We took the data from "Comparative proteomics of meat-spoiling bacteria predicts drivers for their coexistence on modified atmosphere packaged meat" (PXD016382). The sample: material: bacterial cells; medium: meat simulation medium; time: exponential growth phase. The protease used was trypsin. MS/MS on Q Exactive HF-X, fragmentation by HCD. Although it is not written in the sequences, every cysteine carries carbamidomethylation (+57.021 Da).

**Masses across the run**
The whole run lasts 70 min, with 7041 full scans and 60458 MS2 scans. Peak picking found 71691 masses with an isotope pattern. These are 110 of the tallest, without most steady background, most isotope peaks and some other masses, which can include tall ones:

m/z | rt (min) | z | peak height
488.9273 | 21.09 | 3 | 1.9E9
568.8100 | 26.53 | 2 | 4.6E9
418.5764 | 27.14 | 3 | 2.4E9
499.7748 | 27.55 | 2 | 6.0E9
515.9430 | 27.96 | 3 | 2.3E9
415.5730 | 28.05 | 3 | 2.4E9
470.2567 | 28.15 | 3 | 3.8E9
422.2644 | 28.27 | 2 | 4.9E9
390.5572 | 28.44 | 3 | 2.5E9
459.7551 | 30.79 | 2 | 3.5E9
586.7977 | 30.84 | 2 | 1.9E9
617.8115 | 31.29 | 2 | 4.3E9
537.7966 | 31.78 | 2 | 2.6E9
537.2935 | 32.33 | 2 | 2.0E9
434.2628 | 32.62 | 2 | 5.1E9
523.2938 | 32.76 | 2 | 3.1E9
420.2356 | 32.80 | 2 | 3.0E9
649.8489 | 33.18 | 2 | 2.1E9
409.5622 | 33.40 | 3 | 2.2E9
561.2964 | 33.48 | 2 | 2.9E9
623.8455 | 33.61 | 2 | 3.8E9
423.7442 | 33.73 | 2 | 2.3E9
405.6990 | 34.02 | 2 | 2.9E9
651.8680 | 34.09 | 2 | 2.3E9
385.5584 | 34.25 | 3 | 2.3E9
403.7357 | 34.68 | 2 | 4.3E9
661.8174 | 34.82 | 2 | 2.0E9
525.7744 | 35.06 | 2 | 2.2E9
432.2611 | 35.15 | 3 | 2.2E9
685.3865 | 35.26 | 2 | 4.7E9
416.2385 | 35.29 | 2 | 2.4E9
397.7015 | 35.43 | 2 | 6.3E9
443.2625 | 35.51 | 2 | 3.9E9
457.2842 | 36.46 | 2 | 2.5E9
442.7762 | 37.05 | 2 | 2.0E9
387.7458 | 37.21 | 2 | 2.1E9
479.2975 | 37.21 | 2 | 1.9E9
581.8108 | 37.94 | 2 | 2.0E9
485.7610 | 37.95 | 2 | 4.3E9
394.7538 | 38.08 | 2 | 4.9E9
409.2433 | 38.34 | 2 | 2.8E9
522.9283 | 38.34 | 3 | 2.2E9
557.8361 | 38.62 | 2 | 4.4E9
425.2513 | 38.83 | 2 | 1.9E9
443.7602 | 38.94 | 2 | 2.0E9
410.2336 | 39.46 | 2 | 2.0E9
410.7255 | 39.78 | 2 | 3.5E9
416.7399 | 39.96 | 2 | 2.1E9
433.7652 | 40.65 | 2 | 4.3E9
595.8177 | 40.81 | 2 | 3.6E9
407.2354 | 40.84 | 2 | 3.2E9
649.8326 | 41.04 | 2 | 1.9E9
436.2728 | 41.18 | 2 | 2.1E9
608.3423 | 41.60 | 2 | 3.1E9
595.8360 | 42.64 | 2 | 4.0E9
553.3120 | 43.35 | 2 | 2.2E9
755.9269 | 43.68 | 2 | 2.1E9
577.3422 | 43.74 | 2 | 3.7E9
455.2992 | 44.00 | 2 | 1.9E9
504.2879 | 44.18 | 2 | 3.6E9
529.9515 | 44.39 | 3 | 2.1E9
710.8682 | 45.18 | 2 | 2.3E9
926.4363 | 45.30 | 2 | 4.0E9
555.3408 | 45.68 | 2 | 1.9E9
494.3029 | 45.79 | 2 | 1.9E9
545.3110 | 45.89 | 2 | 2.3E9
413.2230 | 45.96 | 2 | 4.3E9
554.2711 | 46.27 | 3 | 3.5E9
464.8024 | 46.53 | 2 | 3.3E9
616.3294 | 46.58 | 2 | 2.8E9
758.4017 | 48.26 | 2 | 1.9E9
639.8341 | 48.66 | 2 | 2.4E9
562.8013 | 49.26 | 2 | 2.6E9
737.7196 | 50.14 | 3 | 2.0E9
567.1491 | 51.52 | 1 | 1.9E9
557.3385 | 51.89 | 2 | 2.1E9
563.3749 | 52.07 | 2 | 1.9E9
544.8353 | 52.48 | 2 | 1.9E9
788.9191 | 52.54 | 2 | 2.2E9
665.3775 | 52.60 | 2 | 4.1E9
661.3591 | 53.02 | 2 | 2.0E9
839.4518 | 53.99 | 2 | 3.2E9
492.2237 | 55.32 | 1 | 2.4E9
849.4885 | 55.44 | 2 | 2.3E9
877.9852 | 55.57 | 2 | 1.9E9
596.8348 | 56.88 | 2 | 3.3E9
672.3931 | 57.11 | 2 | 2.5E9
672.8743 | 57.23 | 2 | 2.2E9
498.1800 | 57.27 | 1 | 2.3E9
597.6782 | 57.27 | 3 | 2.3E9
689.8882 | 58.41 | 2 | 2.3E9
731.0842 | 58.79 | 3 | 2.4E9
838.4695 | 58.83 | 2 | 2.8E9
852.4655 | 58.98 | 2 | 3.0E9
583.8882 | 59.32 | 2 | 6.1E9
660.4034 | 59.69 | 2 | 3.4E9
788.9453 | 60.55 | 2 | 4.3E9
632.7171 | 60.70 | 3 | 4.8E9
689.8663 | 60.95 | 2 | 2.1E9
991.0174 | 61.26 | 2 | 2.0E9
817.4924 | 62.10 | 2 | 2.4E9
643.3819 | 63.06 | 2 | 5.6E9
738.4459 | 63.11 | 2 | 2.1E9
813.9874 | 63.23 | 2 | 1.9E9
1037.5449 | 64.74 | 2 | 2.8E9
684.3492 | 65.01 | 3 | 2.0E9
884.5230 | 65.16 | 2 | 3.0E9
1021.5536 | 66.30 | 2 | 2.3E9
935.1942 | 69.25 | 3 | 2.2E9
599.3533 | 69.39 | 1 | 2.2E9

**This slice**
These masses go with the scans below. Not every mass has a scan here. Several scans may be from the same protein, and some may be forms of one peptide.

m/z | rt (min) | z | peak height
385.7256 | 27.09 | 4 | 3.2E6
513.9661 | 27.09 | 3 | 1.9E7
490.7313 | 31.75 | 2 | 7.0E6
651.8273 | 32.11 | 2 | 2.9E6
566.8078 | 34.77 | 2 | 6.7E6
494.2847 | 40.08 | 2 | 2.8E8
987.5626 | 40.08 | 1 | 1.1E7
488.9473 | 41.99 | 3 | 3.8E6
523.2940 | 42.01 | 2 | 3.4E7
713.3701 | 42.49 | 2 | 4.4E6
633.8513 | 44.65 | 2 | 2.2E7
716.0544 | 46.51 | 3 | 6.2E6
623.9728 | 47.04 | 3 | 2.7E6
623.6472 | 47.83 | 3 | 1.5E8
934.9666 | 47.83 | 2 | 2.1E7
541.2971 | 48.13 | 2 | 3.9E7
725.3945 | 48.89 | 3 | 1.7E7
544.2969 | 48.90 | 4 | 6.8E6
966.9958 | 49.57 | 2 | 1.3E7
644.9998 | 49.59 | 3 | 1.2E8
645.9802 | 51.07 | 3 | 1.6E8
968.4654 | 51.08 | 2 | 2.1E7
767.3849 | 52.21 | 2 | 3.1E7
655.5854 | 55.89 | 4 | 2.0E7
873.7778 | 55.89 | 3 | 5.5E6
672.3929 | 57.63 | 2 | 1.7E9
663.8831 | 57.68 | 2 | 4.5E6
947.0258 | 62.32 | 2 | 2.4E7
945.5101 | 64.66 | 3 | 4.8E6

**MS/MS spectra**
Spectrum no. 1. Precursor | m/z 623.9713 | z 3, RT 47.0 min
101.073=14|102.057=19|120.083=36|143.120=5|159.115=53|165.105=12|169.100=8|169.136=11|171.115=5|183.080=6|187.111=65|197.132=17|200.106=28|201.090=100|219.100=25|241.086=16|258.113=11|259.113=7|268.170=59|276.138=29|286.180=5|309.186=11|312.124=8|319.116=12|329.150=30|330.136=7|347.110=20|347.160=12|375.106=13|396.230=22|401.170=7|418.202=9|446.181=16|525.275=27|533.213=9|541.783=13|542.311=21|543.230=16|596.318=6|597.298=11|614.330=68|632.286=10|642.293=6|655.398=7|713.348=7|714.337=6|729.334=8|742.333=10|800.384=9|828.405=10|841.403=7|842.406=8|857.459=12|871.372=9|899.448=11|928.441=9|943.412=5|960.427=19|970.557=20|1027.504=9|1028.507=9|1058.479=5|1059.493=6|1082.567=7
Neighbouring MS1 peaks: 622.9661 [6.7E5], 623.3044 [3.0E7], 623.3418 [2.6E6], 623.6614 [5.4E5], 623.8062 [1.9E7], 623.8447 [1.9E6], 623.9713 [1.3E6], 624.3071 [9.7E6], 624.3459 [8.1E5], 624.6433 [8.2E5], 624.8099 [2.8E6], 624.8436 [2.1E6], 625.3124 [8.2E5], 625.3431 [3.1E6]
Assigned peaks: -
Matches: unknown

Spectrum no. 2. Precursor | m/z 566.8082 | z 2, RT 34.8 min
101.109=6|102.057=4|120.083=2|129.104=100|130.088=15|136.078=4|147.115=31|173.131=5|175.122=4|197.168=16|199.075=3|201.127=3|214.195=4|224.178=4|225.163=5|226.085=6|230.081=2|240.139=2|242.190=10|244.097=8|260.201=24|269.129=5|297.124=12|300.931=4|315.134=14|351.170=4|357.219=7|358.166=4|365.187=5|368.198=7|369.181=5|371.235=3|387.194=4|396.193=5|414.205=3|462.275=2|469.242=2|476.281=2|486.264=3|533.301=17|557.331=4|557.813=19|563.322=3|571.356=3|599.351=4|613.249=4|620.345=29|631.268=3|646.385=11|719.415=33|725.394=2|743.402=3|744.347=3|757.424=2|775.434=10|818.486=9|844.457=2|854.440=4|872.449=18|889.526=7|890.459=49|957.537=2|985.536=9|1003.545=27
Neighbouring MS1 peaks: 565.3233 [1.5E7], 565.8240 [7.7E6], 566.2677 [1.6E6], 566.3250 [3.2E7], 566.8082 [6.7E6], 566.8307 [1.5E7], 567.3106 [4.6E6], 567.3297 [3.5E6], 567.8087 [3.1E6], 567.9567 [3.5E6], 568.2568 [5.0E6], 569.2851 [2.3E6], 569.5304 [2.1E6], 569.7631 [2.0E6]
Assigned peaks: {"175.122": "y1 +R", "462.275": "y4 +SSL", "563.322": "y5 +T", "620.345": "y6 +G", "719.415": "y7 +V", "818.486": "y8 +V", "889.526": "y9 +A", "244.097": "b2 +EN", "315.134": "b3 +A", "414.205": "b4 +V", "226.085": "b2-H2O", "297.124": "b3-H2O", "396.193": "b4-H2O", "102.057": "a1"}
Matches:
* ENAVVGTSSLR, near certain, 99%
Source protein: Porphobilinogen deaminase (hemC, A0A1D2LKC4)
Looks chimeric with: KIDEIGSEIK, charge 2, m/z 566.33; its peaks: y1 147.115, b2 242.190, y2 260.201, b3 357.219, y4 476.281, b4 486.264, y5 533.301, b5 599.351, y6 646.385, b7 743.402, y7 775.434, b8 872.449, y8 890.459, b9 985.536, y9 1003.545

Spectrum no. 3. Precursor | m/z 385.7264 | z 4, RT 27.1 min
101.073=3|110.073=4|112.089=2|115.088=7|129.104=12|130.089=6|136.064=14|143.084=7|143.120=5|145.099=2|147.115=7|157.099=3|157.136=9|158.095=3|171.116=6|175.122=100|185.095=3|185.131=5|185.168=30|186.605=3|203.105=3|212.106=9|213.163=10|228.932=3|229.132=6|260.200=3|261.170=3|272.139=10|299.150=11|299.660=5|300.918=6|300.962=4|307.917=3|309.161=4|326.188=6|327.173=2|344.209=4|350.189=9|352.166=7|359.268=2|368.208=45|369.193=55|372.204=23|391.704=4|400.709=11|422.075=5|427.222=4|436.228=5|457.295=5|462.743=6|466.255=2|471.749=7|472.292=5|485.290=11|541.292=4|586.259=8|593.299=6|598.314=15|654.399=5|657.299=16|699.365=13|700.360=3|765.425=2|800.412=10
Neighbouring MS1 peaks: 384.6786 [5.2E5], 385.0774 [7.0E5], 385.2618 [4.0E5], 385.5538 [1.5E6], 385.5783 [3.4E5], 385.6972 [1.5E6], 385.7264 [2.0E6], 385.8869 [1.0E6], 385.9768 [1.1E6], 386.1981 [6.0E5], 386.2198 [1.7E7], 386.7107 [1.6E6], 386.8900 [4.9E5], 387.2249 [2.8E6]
Assigned peaks: -
Matches: no reliable match

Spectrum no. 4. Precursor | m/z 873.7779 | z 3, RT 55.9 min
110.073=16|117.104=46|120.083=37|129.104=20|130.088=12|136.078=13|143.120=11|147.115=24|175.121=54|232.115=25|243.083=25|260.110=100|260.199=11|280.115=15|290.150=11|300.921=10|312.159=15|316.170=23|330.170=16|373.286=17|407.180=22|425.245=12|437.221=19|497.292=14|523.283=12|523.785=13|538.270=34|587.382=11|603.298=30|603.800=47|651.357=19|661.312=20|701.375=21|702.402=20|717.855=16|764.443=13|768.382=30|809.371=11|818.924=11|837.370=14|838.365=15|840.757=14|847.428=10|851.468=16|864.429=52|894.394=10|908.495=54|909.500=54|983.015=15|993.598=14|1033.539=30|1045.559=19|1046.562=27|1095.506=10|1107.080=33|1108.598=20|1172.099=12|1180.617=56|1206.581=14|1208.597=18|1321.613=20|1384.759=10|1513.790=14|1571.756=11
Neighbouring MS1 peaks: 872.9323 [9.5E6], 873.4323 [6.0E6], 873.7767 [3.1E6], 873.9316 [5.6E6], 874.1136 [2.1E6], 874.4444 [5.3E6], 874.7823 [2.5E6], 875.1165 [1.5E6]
Assigned peaks: {"147.115": "y1 +K", "260.199": "y2 +L", "373.286": "y3 +L", "587.382": "y5 +VD", "702.402": "y6 +D", "497.292": "y8^2 +YK", "1108.598": "y9 +D", "1384.759": "y11 +YI", "1513.790": "y12 +E", "983.015": "y16^2", "1033.539": "y17^2 +T", "1107.080": "y18^2 +F", "1180.617": "y19^2 +F", "840.757": "y20^3 +C", "260.110": "b2 +VC", "407.180": "b3 +F", "129.104": "y1-H2O", "130.088": "y1-NH3", "1172.099": "y19-NH3^2", "838.365": "b7-H2O", "232.115": "a2", "110.073": "H immonium", "120.083": "F immonium", "136.078": "Y immonium"}
Matches:
* VCFFTSNHIEYIDYKDVDLLK, near certain, 99%
Source protein: Small ribosomal subunit protein bS18 (rpsR, A0A1D2JZ32)

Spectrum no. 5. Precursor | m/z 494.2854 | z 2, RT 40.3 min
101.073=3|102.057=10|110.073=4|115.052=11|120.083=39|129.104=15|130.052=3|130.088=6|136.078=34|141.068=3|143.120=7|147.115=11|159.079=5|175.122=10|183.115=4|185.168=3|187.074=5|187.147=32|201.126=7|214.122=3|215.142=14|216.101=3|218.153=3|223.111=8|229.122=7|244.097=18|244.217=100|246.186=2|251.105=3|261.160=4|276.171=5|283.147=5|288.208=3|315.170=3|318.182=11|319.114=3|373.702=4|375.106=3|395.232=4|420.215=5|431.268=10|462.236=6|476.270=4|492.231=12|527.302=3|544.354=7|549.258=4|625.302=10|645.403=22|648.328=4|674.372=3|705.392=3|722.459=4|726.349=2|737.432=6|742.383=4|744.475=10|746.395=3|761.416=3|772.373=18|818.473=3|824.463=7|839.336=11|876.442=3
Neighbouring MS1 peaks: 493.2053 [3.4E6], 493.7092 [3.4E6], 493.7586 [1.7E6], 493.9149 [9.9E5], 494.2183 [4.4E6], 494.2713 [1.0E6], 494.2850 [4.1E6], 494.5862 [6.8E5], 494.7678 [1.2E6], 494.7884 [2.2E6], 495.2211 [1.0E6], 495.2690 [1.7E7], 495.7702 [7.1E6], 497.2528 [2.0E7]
Assigned peaks: {"147.115": "y1 +K", "261.160": "y2 +N", "318.182": "y3 +G", "431.268": "y4 +L", "544.354": "y5 +L", "645.403": "y6 +T", "744.475": "y7 +V", "115.052": "b2 +GG", "244.097": "b3 +E", "129.104": "y1-H2O", "130.088": "y1-NH3", "216.101": "a3", "102.057": "E immonium"}
Matches:
* GGEVTLLGNK, near certain, 99%
Source protein: Thiol peroxidase (tpx, A0A291KH58)

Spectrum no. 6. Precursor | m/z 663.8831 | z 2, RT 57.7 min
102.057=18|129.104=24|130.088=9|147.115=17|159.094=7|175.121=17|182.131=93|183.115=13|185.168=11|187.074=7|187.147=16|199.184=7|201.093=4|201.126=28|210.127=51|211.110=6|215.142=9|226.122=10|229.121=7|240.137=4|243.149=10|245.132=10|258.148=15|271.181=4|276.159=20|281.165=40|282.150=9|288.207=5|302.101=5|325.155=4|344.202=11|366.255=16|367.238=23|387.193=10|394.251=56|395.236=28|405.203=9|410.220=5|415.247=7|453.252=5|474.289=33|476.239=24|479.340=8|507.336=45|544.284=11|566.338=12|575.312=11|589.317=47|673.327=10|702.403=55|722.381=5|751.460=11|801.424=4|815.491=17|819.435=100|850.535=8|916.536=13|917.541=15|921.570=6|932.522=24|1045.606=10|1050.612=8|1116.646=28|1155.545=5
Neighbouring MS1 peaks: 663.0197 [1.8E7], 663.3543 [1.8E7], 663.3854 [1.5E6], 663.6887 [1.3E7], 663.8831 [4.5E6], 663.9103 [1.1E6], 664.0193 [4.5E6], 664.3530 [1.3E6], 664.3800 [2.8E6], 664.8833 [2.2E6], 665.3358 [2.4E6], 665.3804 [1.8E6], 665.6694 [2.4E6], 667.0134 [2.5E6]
Assigned peaks: {"147.115": "y1 +K", "276.159": "y2 +E", "405.203": "y3 +E", "476.239": "y4 +A", "575.312": "y5 +V", "722.381": "y6 +F", "819.435": "y7 +P", "410.220": "y7^2", "932.522": "y8 +L", "1045.606": "y9 +L", "1116.646": "y10 +A", "211.110": "b2 +(pyro)-QV", "282.150": "b3 +A", "395.236": "b4 +L", "129.104": "y1-H2O", "130.088": "y1-NH3", "258.148": "y2-H2O", "387.193": "y3-H2O", "801.424": "y7-H2O", "183.115": "a2", "367.238": "a4", "344.202": "internal PFV", "544.284": "internal PFVAE", "673.327": "internal PFVAEE", "102.057": "E immonium"}
Matches:
* (pyro)-QVALLPFVAEEK, very likely, 90%
Source protein: Small ribosomal subunit protein bS18 (rpsR, A0A1D2JZ32)

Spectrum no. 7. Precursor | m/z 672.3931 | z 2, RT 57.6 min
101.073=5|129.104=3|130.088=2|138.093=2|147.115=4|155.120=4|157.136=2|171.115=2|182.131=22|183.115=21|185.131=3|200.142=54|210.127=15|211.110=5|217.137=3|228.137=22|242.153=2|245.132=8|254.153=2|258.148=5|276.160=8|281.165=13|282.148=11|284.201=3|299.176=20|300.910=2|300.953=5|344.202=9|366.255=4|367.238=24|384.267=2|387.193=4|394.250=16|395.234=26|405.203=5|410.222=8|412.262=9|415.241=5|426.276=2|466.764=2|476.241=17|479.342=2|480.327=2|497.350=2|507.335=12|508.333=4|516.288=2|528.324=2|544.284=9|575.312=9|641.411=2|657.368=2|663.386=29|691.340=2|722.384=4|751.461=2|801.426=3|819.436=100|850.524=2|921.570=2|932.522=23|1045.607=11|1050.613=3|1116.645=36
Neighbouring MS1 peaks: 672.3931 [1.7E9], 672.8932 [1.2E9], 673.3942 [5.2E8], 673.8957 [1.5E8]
Against scan 6, the neutral mass is about 17.02 Da heavier. Shared peaks include that scan's y4, y5, y6, y7, y7^2, y8, y9 and y10. Shifted by that mass: scan 6's b2 to 228.137, b3 to 299.176, b4 to 412.262.
Assigned peaks: {"147.115": "y1 +K", "276.160": "y2 +E", "405.203": "y3 +E", "476.241": "y4 +A", "575.312": "y5 +V", "722.384": "y6 +F", "819.436": "y7 +P", "410.222": "y7^2", "932.522": "y8 +L", "466.764": "y8^2", "1045.607": "y9 +L", "1116.645": "y10 +A", "228.137": "b2 +QV", "299.176": "b3 +A", "412.262": "b4 +L", "129.104": "y1-H2O", "130.088": "y1-NH3", "258.148": "y2-H2O", "387.193": "y3-H2O", "801.426": "y7-H2O", "210.127": "b2-H2O", "211.110": "b2-NH3", "281.165": "b3-H2O", "282.148": "b3-NH3", "394.250": "b4-H2O", "395.234": "b4-NH3", "507.335": "b5-H2O", "751.461": "b7-H2O", "850.524": "b8-H2O", "921.570": "b9-H2O", "1050.613": "b10-H2O", "101.073": "a1", "200.142": "a2", "384.267": "a4", "663.386": "parent-H2O^2", "157.136": "internal AL-CO", "171.115": "internal VA", "185.131": "internal AL", "217.137": "internal PF-CO", "245.132": "internal PF", "284.201": "internal VAL", "344.202": "internal PFV", "415.241": "internal PFVA", "544.284": "internal PFVAE"}
Matches:
* QVALLPFVAEEK, near certain, 99%
Source protein: Small ribosomal subunit protein bS18 (rpsR, A0A1D2JZ32)

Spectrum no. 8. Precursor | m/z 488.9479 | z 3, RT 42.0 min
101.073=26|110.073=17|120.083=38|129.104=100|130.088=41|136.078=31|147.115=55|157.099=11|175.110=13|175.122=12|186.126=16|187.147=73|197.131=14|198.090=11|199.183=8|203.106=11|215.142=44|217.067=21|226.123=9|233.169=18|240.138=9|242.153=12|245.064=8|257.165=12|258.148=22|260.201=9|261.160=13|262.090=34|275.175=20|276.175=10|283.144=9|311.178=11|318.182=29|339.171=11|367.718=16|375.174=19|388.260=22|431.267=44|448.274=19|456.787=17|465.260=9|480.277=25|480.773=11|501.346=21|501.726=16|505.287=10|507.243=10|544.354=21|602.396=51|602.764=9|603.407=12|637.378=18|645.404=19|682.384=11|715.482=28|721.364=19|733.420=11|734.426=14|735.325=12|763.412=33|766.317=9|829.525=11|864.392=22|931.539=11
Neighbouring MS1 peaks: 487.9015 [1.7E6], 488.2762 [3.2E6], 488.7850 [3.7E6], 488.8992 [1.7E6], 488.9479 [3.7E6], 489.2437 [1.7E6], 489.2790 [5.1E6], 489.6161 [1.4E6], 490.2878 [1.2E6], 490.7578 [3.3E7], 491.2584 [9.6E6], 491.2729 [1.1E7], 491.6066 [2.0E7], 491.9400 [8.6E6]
Compared with scan 5, this peptide measures about 477.27 Da heavier. Shared peaks include that scan's y1, y2, y3, y4, y5 and y6. Moved by the same mass: that scan's b3 to 721.364 (b7 here).
Assigned peaks: {"147.115": "y1 +K", "261.160": "y2 +N", "318.182": "y3 +G", "431.267": "y4 +L", "544.354": "y5 +L", "645.404": "y6 +T", "203.106": "b2 +TT", "721.364": "b7", "129.104": "y1-H2O", "130.088": "y1-NH3", "175.110": "a2", "120.083": "F immonium"}
Matches:
* TTFKGGEVTLLGNK, near certain, 99%
Source protein: Thiol peroxidase (tpx, A0A291KH58)

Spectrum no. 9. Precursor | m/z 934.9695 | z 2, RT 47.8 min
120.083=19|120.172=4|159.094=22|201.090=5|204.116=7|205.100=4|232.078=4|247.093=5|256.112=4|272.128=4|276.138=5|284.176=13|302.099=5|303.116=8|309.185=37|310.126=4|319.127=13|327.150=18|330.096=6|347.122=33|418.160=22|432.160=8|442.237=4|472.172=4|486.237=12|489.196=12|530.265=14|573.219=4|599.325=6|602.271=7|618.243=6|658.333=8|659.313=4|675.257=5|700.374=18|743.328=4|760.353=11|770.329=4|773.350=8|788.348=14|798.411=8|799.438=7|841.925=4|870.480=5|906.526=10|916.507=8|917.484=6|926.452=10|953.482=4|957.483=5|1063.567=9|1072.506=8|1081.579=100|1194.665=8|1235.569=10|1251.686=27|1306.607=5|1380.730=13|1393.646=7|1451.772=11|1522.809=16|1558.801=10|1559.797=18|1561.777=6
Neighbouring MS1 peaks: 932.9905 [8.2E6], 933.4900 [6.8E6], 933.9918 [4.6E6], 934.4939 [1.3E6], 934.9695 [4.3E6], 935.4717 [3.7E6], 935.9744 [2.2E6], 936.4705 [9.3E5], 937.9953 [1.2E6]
Assigned peaks: {"284.176": "y2 +HK", "486.237": "y4 +SD", "599.325": "y5 +L", "700.374": "y6 +T", "799.438": "y7 +V", "870.480": "y8 +A", "1081.579": "y10 +PN", "1194.665": "y11 +L", "1251.686": "y12 +G", "1380.730": "y13 +E", "1451.772": "y14 +A", "1522.809": "y15 +A", "841.925": "y16^2 +C", "347.122": "b2 +WC", "418.160": "b3 +A", "489.196": "b4 +A", "618.243": "b5 +E", "788.348": "b7 +GL", "1063.567": "y10-H2O", "319.127": "a2", "760.353": "a7", "926.452": "parent-NH3^2", "201.090": "internal AE", "232.078": "internal CA", "272.128": "internal AAE", "303.116": "internal CAA", "432.160": "internal CAAE", "159.094": "W immonium"}
Matches:
* WCAAEGLPNAVTLSDHK, near certain, 99%
Source protein: Thiol peroxidase (tpx, A0A291KH58)
Looks chimeric with: GFAEASAYDAIDGAPEER, charge 2, m/z 934.93; its peaks: b2 205.100, b3 276.138, y4 530.265, y7 773.350, y9 957.483, y10 1072.506, y11 1235.569, y12 1306.607, y13 1393.646

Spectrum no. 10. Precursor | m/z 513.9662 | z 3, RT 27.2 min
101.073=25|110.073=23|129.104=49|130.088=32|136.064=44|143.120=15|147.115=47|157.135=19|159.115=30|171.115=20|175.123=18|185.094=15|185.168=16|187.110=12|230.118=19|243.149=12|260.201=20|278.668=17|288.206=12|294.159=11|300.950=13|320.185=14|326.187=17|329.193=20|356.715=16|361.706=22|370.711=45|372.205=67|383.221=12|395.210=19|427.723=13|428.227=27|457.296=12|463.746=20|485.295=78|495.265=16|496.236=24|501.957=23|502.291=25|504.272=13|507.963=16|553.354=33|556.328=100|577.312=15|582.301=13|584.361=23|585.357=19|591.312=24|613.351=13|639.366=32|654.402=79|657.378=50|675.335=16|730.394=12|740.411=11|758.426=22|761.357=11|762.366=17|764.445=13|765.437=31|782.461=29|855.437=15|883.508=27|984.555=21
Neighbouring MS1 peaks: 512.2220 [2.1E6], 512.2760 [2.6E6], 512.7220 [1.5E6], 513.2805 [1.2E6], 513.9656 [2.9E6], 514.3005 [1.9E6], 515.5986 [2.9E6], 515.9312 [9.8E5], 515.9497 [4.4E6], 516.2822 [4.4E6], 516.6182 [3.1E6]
Assigned peaks: {"147.115": "y1 +K", "260.201": "y2 +I", "553.354": "y5 +GHV", "654.402": "y6 +T", "782.461": "y7 +Q", "883.508": "y8 +T", "984.555": "y9 +T", "372.205": "b3 +RSQ", "485.295": "b4 +L", "243.149": "b4^2", "556.328": "b5 +A", "278.668": "b5^2", "657.378": "b6 +T", "329.193": "b6^2", "758.426": "b7 +T", "591.312": "b11^2", "129.104": "y1-H2O", "130.088": "y1-NH3", "764.445": "y7-H2O", "765.437": "y7-NH3", "383.221": "y7-NH3^2", "639.366": "b6-H2O", "320.185": "b6-H2O^2", "740.411": "b7-H2O", "370.711": "b7-H2O^2", "457.296": "a4", "507.963": "parent-H2O^3", "230.118": "internal TQ", "294.159": "internal GHV", "395.210": "internal TGHV", "101.073": "Q immonium", "110.073": "H immonium"}
Matches:
* RSQLATTQTGHVIK, near certain, 99%
Source protein: Porphobilinogen deaminase (hemC, A0A1D2LKC4)

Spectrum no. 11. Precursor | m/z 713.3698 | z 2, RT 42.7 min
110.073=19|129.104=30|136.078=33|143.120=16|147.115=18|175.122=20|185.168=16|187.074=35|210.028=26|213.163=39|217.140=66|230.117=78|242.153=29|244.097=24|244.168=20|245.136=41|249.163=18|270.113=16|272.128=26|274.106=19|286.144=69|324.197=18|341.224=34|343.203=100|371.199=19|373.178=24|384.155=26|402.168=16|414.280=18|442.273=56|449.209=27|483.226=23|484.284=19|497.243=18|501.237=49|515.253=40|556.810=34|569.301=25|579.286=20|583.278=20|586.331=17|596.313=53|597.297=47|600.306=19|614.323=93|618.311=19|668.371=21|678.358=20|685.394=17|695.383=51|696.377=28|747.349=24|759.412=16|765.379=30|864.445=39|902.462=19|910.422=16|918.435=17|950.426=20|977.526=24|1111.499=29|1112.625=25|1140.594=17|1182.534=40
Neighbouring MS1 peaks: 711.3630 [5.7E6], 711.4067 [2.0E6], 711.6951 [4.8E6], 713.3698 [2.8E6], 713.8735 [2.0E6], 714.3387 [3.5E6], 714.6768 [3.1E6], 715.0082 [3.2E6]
Assigned peaks: {"765.379": "y7", "864.445": "y8 +V", "977.526": "y9 +I", "1140.594": "y10 +Y", "187.074": "b2 +DA", "286.144": "b3 +V", "449.209": "b4 +Y", "110.073": "H immonium", "136.078": "Y immonium"}
Matches:
* DAVYIVGNIHSHT, very likely, 90%
Source protein: CxxH/CxxC protein (CNY62_05390, A0A1D2KJU5)
Looks chimeric with: MLASNYEWQER, charge 2, m/z 713.84; its peaks: y1 175.122, b2 245.136, y4 618.311, y5 747.349, y6 910.422, y8 1111.499, y9 1182.534

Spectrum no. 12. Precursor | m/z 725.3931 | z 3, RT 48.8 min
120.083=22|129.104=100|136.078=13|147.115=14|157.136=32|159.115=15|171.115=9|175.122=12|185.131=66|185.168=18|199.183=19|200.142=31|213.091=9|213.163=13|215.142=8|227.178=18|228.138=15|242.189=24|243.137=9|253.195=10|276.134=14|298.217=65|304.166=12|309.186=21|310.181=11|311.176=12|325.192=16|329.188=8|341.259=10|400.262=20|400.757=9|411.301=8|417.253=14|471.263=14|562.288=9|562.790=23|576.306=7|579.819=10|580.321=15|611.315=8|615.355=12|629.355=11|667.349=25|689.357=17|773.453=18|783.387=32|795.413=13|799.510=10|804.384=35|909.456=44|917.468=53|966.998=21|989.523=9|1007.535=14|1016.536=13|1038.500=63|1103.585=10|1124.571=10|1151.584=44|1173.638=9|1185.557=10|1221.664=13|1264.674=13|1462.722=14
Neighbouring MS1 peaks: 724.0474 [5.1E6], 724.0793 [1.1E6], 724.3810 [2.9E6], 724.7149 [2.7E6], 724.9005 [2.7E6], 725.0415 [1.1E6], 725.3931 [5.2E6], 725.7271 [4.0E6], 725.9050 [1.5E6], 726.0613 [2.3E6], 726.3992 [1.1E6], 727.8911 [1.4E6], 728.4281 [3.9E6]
Assigned peaks: {"147.115": "y1 +K", "689.357": "y6", "804.384": "y7 +D", "917.468": "y8 +L", "1016.536": "y9 +V", "1462.722": "y13", "966.998": "y18^2", "242.189": "b2 +LK", "341.259": "b3 +V", "579.819": "b11^2", "629.355": "b12^2 +V", "129.104": "y1-H2O", "120.083": "F immonium"}
Matches:
* LKVGDKAPDFSVLDNGLEEK, very likely, 90%
Source protein: Thiol peroxidase (tpx, A0A291KH58)
Looks chimeric with: ALLLENQSYIER, charge 2, m/z 724.90; its peaks: y1 175.122, b2 185.131, b3 298.217, y2 304.166, b4 411.301, y3 417.253, y4 580.321, y5 667.349, y6 795.413, y7 909.456, y8 1038.500, y9 1151.584, y10 1264.674

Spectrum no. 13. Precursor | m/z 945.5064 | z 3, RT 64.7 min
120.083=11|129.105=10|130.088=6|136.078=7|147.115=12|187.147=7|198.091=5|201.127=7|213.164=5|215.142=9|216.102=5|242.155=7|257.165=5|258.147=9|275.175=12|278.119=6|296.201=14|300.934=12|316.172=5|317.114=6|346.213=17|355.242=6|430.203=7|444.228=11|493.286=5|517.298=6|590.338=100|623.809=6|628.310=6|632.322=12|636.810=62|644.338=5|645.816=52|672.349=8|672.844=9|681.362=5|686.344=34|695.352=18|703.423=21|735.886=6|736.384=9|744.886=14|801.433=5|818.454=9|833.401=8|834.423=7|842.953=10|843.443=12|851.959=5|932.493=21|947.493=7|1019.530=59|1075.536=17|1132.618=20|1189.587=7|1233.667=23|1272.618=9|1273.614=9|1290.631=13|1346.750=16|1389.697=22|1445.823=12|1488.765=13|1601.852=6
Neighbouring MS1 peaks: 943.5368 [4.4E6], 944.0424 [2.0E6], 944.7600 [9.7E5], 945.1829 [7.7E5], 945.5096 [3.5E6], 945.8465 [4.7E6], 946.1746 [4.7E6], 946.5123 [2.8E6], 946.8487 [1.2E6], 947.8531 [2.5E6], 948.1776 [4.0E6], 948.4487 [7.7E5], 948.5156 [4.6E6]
Assigned peaks: {"147.115": "y1 +K", "275.175": "y2 +Q", "346.213": "y3 +A", "493.286": "y4 +F", "590.338": "y5 +P", "703.423": "y6 +L", "818.454": "y7 +D", "932.493": "y8 +N", "1019.530": "y9 +S", "1132.618": "y10 +I", "1233.667": "y11 +T", "1346.750": "y12 +L", "1445.823": "y13 +V", "517.298": "b4", "632.322": "b5 +D", "833.401": "b8 +GGS", "1075.536": "b10 +LE", "1189.587": "b11 +N", "1290.631": "b12 +T", "645.816": "b12^2", "1389.697": "b13 +V", "695.352": "b13^2", "1488.765": "b14 +V", "744.886": "b14^2", "1601.852": "b15 +L", "801.433": "b15^2", "851.959": "b16^2 +T", "129.105": "y1-H2O", "130.088": "y1-NH3", "257.165": "y2-H2O", "258.147": "y2-NH3", "1272.618": "b12-H2O", "636.810": "b12-H2O^2", "686.344": "b13-H2O^2", "735.886": "b14-H2O^2", "842.953": "b16-H2O^2", "843.443": "b16-NH3^2", "187.147": "internal LT-CO", "198.091": "internal NT-H2O", "201.127": "internal SL", "213.164": "internal VL", "215.142": "internal LT", "216.102": "internal NT", "316.172": "internal PFA", "317.114": "internal SND", "430.203": "internal ISND", "444.228": "internal PFAQ", "120.083": "F immonium", "736.384": "b14-H2O^2 isotope", "1273.614": "b12-H2O isotope"}
Matches:
* RFNVDGGSLENTVVLTISNDLPFAQK, near certain, 99%
Source protein: Thiol peroxidase (tpx, A0A291KH58)

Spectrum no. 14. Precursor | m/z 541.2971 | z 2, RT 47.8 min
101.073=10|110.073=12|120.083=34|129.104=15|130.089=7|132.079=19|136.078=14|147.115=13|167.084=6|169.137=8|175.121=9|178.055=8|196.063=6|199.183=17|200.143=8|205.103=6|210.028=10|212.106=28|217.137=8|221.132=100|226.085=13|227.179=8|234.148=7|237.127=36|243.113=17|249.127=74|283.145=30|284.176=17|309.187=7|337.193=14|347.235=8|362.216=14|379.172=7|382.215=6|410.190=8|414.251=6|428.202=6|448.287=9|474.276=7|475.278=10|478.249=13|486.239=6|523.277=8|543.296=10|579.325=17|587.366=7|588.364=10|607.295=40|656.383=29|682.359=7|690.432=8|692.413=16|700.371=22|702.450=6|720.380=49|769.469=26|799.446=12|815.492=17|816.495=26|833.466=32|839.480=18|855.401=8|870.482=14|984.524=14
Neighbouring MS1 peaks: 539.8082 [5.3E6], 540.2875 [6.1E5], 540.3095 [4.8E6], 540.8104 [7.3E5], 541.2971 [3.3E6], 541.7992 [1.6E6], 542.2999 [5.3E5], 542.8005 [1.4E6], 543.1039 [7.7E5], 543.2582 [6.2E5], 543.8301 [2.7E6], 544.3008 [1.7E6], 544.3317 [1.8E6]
Against scan 9, this peptide measures about 787.34 Da lighter. Recurring here: that scan's y2, y4, y6, y7 and y8.
Assigned peaks: {"147.115": "y1 +K", "284.176": "y2 +H", "486.239": "y4 +SD", "700.371": "y6 +TL", "799.446": "y7 +V", "870.482": "y8 +A", "984.524": "y9 +N", "212.106": "b2 +PN", "283.145": "b3 +A", "382.215": "b4 +V", "129.104": "y1-H2O", "130.089": "y1-NH3", "682.359": "y6-H2O", "579.325": "b6-NH3", "110.073": "H immonium"}
Matches:
* PNAVTLSDHK, near certain, 99%
Source protein: Thiol peroxidase (tpx, A0A291KH58)

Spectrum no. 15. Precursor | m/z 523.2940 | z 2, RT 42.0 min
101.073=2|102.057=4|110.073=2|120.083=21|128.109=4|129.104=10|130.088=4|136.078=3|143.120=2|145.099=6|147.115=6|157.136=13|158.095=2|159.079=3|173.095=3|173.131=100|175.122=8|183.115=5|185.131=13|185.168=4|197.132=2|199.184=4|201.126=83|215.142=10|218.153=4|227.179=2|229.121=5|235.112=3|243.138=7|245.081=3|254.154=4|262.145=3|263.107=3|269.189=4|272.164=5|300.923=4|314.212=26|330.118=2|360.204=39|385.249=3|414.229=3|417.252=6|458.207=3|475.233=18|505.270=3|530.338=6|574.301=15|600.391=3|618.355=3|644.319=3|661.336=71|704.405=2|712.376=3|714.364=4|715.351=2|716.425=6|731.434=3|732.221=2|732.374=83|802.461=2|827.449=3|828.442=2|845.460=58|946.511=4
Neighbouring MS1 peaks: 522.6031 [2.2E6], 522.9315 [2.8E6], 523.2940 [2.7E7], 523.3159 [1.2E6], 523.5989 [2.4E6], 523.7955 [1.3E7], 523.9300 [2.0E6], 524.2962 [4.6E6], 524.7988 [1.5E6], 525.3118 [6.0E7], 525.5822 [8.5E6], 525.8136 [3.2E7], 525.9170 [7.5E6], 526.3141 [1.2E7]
Assigned peaks: {"175.122": "y1 +R", "360.204": "y3 +GQ", "475.233": "y4 +D", "574.301": "y5 +V", "661.336": "y6 +S", "732.374": "y7 +A", "845.460": "y8 +L", "201.126": "b2 +SL", "314.212": "b3 +L", "385.249": "b4 +A", "158.095": "y1-NH3", "458.207": "y4-NH3", "714.364": "y7-H2O", "715.351": "y7-NH3", "827.449": "y8-H2O", "414.229": "y8-H2O^2", "183.115": "b2-H2O", "173.131": "a2", "157.136": "internal LA-CO", "159.079": "internal AS", "185.131": "internal LA", "199.184": "internal LL-CO", "227.179": "internal LL", "254.154": "internal LAS-H2O", "272.164": "internal LAS", "101.073": "Q immonium"}
Matches:
* SLLASVDGQR, near certain, 99%
Source protein: Porphobilinogen deaminase (hemC, A0A1D2LKC4)

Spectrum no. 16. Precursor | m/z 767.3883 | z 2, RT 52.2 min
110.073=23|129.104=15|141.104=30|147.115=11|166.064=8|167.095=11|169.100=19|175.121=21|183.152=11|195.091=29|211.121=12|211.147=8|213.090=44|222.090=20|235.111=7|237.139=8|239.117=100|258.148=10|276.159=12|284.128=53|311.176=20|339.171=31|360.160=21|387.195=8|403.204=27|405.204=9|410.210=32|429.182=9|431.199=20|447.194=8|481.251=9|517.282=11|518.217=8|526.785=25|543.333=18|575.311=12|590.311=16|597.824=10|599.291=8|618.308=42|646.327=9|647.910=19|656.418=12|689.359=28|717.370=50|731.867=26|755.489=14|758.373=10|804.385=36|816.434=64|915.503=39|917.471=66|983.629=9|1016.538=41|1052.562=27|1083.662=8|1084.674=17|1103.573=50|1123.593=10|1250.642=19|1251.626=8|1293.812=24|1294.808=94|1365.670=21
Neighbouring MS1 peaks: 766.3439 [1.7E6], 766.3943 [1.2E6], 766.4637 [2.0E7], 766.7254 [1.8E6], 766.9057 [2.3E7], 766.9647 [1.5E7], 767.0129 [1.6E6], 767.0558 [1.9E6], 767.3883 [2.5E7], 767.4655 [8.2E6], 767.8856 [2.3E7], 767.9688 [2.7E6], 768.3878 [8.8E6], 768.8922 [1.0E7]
Against scan 12, this peptide measures about 640.40 Da lighter. Recurring here: that scan's y1, y6, y7, y8 and y9.
Assigned peaks: {"147.115": "y1 +K", "276.159": "y2 +E", "405.204": "y3 +E", "575.311": "y5 +GL", "689.359": "y6 +N", "804.385": "y7 +D", "917.471": "y8 +L", "1016.538": "y9 +V", "1103.573": "y10 +S", "1250.642": "y11 +F", "1365.670": "y12 +D", "731.867": "y13^2 +P", "169.100": "b2 +AP", "284.128": "b3 +D", "431.199": "b4 +F", "129.104": "y1-H2O", "258.148": "y2-H2O", "387.195": "y3-H2O", "599.291": "b6-H2O", "141.104": "a2", "403.204": "a4", "758.373": "parent-H2O^2", "360.160": "internal PDF", "447.194": "internal PDFS"}
Matches:
* APDFSVLDNGLEEK, near certain, 99%
Source protein: Thiol peroxidase (tpx, A0A291KH58)
Looks chimeric with: THPLTNLVLPGITR, charge 2, m/z 766.46; its peaks: y1 175.121, b2 239.117, y5 543.333, y6 656.418, y7 755.489, y10 1083.662, y12 1293.812

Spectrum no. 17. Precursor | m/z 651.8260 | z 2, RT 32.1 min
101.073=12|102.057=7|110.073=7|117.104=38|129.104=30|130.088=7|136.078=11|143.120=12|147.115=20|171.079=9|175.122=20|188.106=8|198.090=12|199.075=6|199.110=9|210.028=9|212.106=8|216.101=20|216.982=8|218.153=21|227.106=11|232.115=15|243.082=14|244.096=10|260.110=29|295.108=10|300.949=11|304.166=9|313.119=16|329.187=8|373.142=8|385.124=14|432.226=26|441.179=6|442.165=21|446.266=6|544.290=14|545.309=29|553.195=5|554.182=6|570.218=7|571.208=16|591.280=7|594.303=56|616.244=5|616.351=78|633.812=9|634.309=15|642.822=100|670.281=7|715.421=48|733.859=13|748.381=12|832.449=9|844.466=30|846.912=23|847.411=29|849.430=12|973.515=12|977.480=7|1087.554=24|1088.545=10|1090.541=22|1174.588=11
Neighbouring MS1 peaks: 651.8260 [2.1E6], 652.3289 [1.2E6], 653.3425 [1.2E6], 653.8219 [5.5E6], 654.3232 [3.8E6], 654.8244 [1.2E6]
Assigned peaks: {"175.122": "y1 +R", "304.166": "y2 +E", "432.226": "y3 +Q", "545.309": "y4 +L", "616.351": "y5 +A", "715.421": "y6 +V", "844.466": "y7 +E", "973.515": "y8 +E", "1087.554": "y9 +N", "1174.588": "y10 +S", "216.101": "b2 +QS", "198.090": "b2-H2O", "199.075": "b2-NH3", "313.119": "b3-NH3", "441.179": "b4-H2O", "442.165": "b4-NH3", "570.218": "b5-H2O", "571.208": "b5-NH3", "670.281": "b6-NH3", "101.073": "a1", "188.106": "a2", "642.822": "parent-H2O^2", "244.096": "internal NE", "373.142": "internal NEE", "102.057": "E immonium"}
Matches:
* QSNEEVALQER, near certain, 99%
Source protein: histidine kinase (CNY62_09995, A0A291KHN0)

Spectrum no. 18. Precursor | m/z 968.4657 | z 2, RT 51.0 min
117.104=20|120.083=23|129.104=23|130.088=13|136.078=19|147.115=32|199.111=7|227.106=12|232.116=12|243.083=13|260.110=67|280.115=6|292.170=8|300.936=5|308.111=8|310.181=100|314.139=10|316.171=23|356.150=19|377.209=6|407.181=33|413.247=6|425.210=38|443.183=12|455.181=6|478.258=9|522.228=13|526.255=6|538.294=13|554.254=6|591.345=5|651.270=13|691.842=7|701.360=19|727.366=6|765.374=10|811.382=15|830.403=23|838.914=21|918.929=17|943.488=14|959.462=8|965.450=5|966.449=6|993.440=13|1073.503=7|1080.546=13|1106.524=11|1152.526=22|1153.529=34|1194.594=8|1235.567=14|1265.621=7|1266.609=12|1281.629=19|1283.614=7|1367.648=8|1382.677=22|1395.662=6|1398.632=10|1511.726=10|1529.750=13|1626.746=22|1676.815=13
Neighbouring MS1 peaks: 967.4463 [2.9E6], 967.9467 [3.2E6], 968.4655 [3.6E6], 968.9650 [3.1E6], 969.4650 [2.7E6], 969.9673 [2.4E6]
Relative to scan 4, the neutral mass is about 683.40 Da lighter. Shared peaks include that scan's b2, b3 and y1. Shifted by that mass, divided by the ion's charge: scan 4's y9 to 425.210 (y3 here), y11 to 701.360 (y5 here), y12 to 830.403 (y6 here), y17^2 to 691.842 (y11^2 here), y18^2 to 765.374 (y12^2 here).
Assigned peaks: {"147.115": "y1 +K", "310.181": "y2 +Y", "425.210": "y3 +D", "538.294": "y4 +I", "701.360": "y5 +Y", "830.403": "y6 +E", "943.488": "y7 +I", "1080.546": "y8 +H", "1194.594": "y9 +N", "1281.629": "y10 +S", "1382.677": "y11 +T", "691.842": "y11^2", "1529.750": "y12 +F", "765.374": "y12^2", "1676.815": "y13 +F", "838.914": "y13^2", "918.929": "y14^2 +C", "260.110": "b2 +VC", "407.181": "b3 +F", "554.254": "b4 +F", "993.440": "b8", "1106.524": "b9 +I", "1235.567": "b10 +E", "1398.632": "b11 +Y", "1511.726": "b12 +I", "1626.746": "b13 +D", "129.104": "y1-H2O", "130.088": "y1-NH3", "292.170": "y2-H2O", "232.116": "a2", "526.255": "a4", "959.462": "parent-H2O^2", "280.115": "internal CF-CO", "308.111": "internal CF", "455.181": "internal CFF", "120.083": "F immonium", "136.078": "Y immonium"}
Matches:
* VCFFTSNHIEYIDYK, near certain, 99%
Source protein: Small ribosomal subunit protein bS18 (rpsR, A0A1D2JZ32)
Looks chimeric with: EPSPEEIGEEMDLTTEK, charge 2, m/z 967.45; its peaks: b2 227.106, b3 314.139, y3 377.209, y4 478.258, y5 591.345, y10 1152.526

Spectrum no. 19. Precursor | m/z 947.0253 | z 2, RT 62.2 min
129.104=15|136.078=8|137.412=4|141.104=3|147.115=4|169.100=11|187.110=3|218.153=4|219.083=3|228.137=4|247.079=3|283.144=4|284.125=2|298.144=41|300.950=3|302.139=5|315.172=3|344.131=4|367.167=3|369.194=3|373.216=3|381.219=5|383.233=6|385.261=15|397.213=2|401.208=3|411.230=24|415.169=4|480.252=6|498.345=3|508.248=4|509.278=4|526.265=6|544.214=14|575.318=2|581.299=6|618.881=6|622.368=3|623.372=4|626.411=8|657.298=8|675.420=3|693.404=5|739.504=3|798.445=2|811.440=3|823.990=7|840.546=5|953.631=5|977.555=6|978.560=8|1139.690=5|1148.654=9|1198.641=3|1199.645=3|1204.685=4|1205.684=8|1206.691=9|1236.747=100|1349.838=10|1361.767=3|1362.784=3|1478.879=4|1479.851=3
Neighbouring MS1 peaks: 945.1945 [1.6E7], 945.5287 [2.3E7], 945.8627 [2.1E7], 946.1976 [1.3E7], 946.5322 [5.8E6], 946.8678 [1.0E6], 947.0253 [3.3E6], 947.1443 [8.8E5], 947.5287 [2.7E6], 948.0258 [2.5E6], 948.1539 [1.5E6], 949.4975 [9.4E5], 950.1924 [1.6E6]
Assigned peaks: {"385.261": "y3 +PIR", "498.345": "y4 +I", "626.411": "y6 +GA", "739.504": "y7 +I", "840.546": "y8 +T", "953.631": "y9 +L", "1139.690": "y11 +GE", "1236.747": "y12 +P", "618.881": "y12^2", "1349.838": "y13 +L", "675.420": "y13^2", "1478.879": "y14 +E", "823.990": "y16^2 +PA", "247.079": "b2 +DM", "344.131": "b3 +P", "415.169": "b4 +A", "544.214": "b5 +E", "657.298": "b6 +L", "219.083": "a2", "141.104": "internal PA-CO", "169.100": "internal PA", "298.144": "internal PAE", "397.213": "internal ELPG", "401.208": "internal GELT", "411.230": "internal PAEL"}
Matches:
* DMPAELPGELTIGAIPIR, near certain, 99%
Source protein: Porphobilinogen deaminase (hemC, A0A1D2LKC4)

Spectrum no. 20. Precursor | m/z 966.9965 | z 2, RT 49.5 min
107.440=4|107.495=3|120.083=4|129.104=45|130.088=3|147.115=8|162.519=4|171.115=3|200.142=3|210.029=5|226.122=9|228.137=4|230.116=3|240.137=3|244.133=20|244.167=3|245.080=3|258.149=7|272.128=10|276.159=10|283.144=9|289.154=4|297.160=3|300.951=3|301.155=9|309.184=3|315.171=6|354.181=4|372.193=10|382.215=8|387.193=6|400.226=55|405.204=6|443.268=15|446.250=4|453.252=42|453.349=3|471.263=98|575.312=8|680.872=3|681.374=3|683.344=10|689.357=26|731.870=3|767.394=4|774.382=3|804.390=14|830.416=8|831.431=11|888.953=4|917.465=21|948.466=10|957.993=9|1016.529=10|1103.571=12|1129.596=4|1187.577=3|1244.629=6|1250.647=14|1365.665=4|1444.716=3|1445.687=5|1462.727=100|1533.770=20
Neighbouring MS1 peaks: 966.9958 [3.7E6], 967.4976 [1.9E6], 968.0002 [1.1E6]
Relative to scan 12, the neutral mass is about 241.18 Da lighter. Shared peaks include scan 12's y1, y6, y7, y8, y9 and y13.
Assigned peaks: {"147.115": "y1 +K", "276.159": "y2 +E", "405.204": "y3 +E", "575.312": "y5 +GL", "689.357": "y6 +N", "804.390": "y7 +D", "917.465": "y8 +L", "1016.529": "y9 +V", "1103.571": "y10 +S", "1250.647": "y11 +F", "1365.665": "y12 +D", "1462.727": "y13 +P", "731.870": "y13^2", "1533.770": "y14 +A", "767.394": "y14^2", "831.431": "y15^2 +K", "888.953": "y16^2 +D", "272.128": "b3 +VGD", "400.226": "b4 +K", "471.263": "b5 +A", "683.344": "b7 +PD", "830.416": "b8 +F", "1129.596": "b11 +SVL", "1244.629": "b12 +D", "130.088": "y1-NH3", "258.149": "y2-H2O", "387.193": "y3-H2O", "1444.716": "y13-H2O", "1445.687": "y13-NH3", "382.215": "b4-H2O", "453.252": "b5-H2O", "129.104": "a2", "244.133": "a3", "443.268": "a5", "957.993": "parent-H2O^2", "171.115": "internal GL", "200.142": "internal KA", "301.155": "internal GDK", "315.171": "internal DKA", "372.193": "internal GDKA", "120.083": "F immonium"}
Matches:
* VGDKAPDFSVLDNGLEEK, near certain, 99%
Source protein: Thiol peroxidase (tpx, A0A291KH58)

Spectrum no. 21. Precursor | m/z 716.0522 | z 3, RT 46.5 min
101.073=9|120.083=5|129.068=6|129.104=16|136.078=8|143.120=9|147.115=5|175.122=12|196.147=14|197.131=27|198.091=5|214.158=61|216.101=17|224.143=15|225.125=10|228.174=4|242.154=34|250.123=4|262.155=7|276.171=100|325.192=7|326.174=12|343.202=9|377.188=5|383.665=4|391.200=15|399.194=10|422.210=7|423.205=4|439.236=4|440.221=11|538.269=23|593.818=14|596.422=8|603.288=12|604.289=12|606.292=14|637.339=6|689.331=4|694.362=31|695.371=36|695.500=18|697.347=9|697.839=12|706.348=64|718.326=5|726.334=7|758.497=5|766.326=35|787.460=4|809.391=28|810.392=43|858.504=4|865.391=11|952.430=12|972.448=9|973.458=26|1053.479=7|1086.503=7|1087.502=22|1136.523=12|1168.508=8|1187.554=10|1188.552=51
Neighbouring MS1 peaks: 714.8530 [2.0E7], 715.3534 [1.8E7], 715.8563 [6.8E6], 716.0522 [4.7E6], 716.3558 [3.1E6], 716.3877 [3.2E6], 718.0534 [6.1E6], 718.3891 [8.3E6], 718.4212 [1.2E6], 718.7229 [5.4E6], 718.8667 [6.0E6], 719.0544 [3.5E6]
Assigned peaks: {"175.122": "y1 +R", "262.155": "y2 +S", "391.200": "y3 +E", "606.292": "y5 +SQ", "766.326": "y6 +C", "383.665": "y6^2", "865.391": "y7 +V", "952.430": "y8 +S", "1053.479": "y9 +T", "1168.508": "y10 +D", "726.334": "y13^2 +PSV", "228.174": "b2 +VK", "596.422": "b6", "101.073": "Q immonium"}
Matches:
* VKLIAAVPSVDTSVCSQESR, very likely, 90%
Source protein: Thiol peroxidase (tpx, A0A291KH58)
Looks chimeric with: QLTNYDGVFDTR, charge 2, m/z 714.85; its peaks: b2 242.154, y2 276.171, b3 343.202, y4 538.269, y5 637.339, y6 694.362, y7 809.391, y9 1086.503, y10 1187.554

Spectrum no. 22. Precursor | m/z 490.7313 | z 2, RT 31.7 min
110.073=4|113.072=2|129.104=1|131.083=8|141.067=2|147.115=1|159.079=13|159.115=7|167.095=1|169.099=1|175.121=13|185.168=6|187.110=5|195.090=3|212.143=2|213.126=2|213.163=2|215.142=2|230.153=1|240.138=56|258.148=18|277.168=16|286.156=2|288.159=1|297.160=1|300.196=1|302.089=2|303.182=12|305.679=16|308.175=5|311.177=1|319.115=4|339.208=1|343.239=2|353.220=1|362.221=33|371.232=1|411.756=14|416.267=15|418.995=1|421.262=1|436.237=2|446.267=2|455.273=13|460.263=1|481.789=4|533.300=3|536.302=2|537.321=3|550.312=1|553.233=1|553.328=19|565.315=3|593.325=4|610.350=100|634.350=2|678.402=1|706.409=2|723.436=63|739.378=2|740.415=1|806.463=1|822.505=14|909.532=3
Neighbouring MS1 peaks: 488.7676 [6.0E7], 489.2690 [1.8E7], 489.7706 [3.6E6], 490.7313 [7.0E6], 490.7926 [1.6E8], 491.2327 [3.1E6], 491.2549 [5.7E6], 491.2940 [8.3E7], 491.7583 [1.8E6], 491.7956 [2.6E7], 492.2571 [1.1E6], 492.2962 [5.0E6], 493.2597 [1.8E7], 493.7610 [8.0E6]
Assigned peaks: -
Matches: no confident match

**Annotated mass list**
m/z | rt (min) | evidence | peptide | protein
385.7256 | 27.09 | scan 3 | unassigned | -
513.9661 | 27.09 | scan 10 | RSQLATTQTGHVIK | hemC
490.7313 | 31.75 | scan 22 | unassigned | -
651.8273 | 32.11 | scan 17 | QSNEEVALQER | histidine kinase (A0A291KHN0)
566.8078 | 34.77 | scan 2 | ENAVVGTSSLR | hemC
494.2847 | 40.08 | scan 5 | GGEVTLLGNK | tpx
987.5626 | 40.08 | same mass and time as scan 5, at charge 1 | GGEVTLLGNK | tpx
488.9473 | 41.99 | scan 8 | TTFKGGEVTLLGNK | tpx
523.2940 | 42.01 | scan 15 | SLLASVDGQR | hemC
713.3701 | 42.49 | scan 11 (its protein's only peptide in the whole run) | DAVYIVGNIHSHT | CxxH/CxxC protein (A0A1D2KJU5) (rests on one peptide)
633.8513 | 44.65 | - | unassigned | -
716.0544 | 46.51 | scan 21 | VKLIAAVPSVDTSVCSQESR | tpx
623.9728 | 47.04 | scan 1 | unassigned | -
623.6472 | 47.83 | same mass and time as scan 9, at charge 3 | WCAAEGLPNAVTLSDHK | tpx
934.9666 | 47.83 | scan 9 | WCAAEGLPNAVTLSDHK | tpx
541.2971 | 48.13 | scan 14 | PNAVTLSDHK | tpx
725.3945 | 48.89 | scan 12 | LKVGDKAPDFSVLDNGLEEK | tpx
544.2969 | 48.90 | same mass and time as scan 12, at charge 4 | LKVGDKAPDFSVLDNGLEEK | tpx
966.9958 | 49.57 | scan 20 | VGDKAPDFSVLDNGLEEK | tpx
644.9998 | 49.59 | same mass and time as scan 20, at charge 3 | VGDKAPDFSVLDNGLEEK | tpx
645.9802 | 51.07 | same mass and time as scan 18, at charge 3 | VCFFTSNHIEYIDYK | rpsR
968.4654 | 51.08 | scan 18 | VCFFTSNHIEYIDYK | rpsR
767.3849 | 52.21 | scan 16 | APDFSVLDNGLEEK | tpx
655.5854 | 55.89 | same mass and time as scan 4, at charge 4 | VCFFTSNHIEYIDYKDVDLLK | rpsR
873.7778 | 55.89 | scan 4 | VCFFTSNHIEYIDYKDVDLLK | rpsR
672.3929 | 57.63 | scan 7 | QVALLPFVAEEK | rpsR
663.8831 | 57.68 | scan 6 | (pyro)-QVALLPFVAEEK | rpsR
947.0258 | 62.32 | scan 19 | DMPAELPGELTIGAIPIR | hemC
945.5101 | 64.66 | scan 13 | RFNVDGGSLENTVVLTISNDLPFAQK | tpx

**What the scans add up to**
- Scans 2, 10, 15 and 19: 4 peptides of Porphobilinogen deaminase (hemC, A0A1D2LKC4). These scans cover residues 11-24, 83-100, 120-130 and 261-270 of its 308 residues.
- Scans 4, 6, 7 and 18: 3 peptides of Small ribosomal subunit protein bS18 (rpsR, A0A1D2JZ32). These scans cover residues 14-34 and 68-79 of its 79 residues.
- Scans 5, 8, 9, 12, 13, 14, 16, 20 and 21: 9 peptides of Thiol peroxidase (tpx, A0A291KH58). These scans cover residues 5-38, 47-92 and 94-110 of its 166 residues.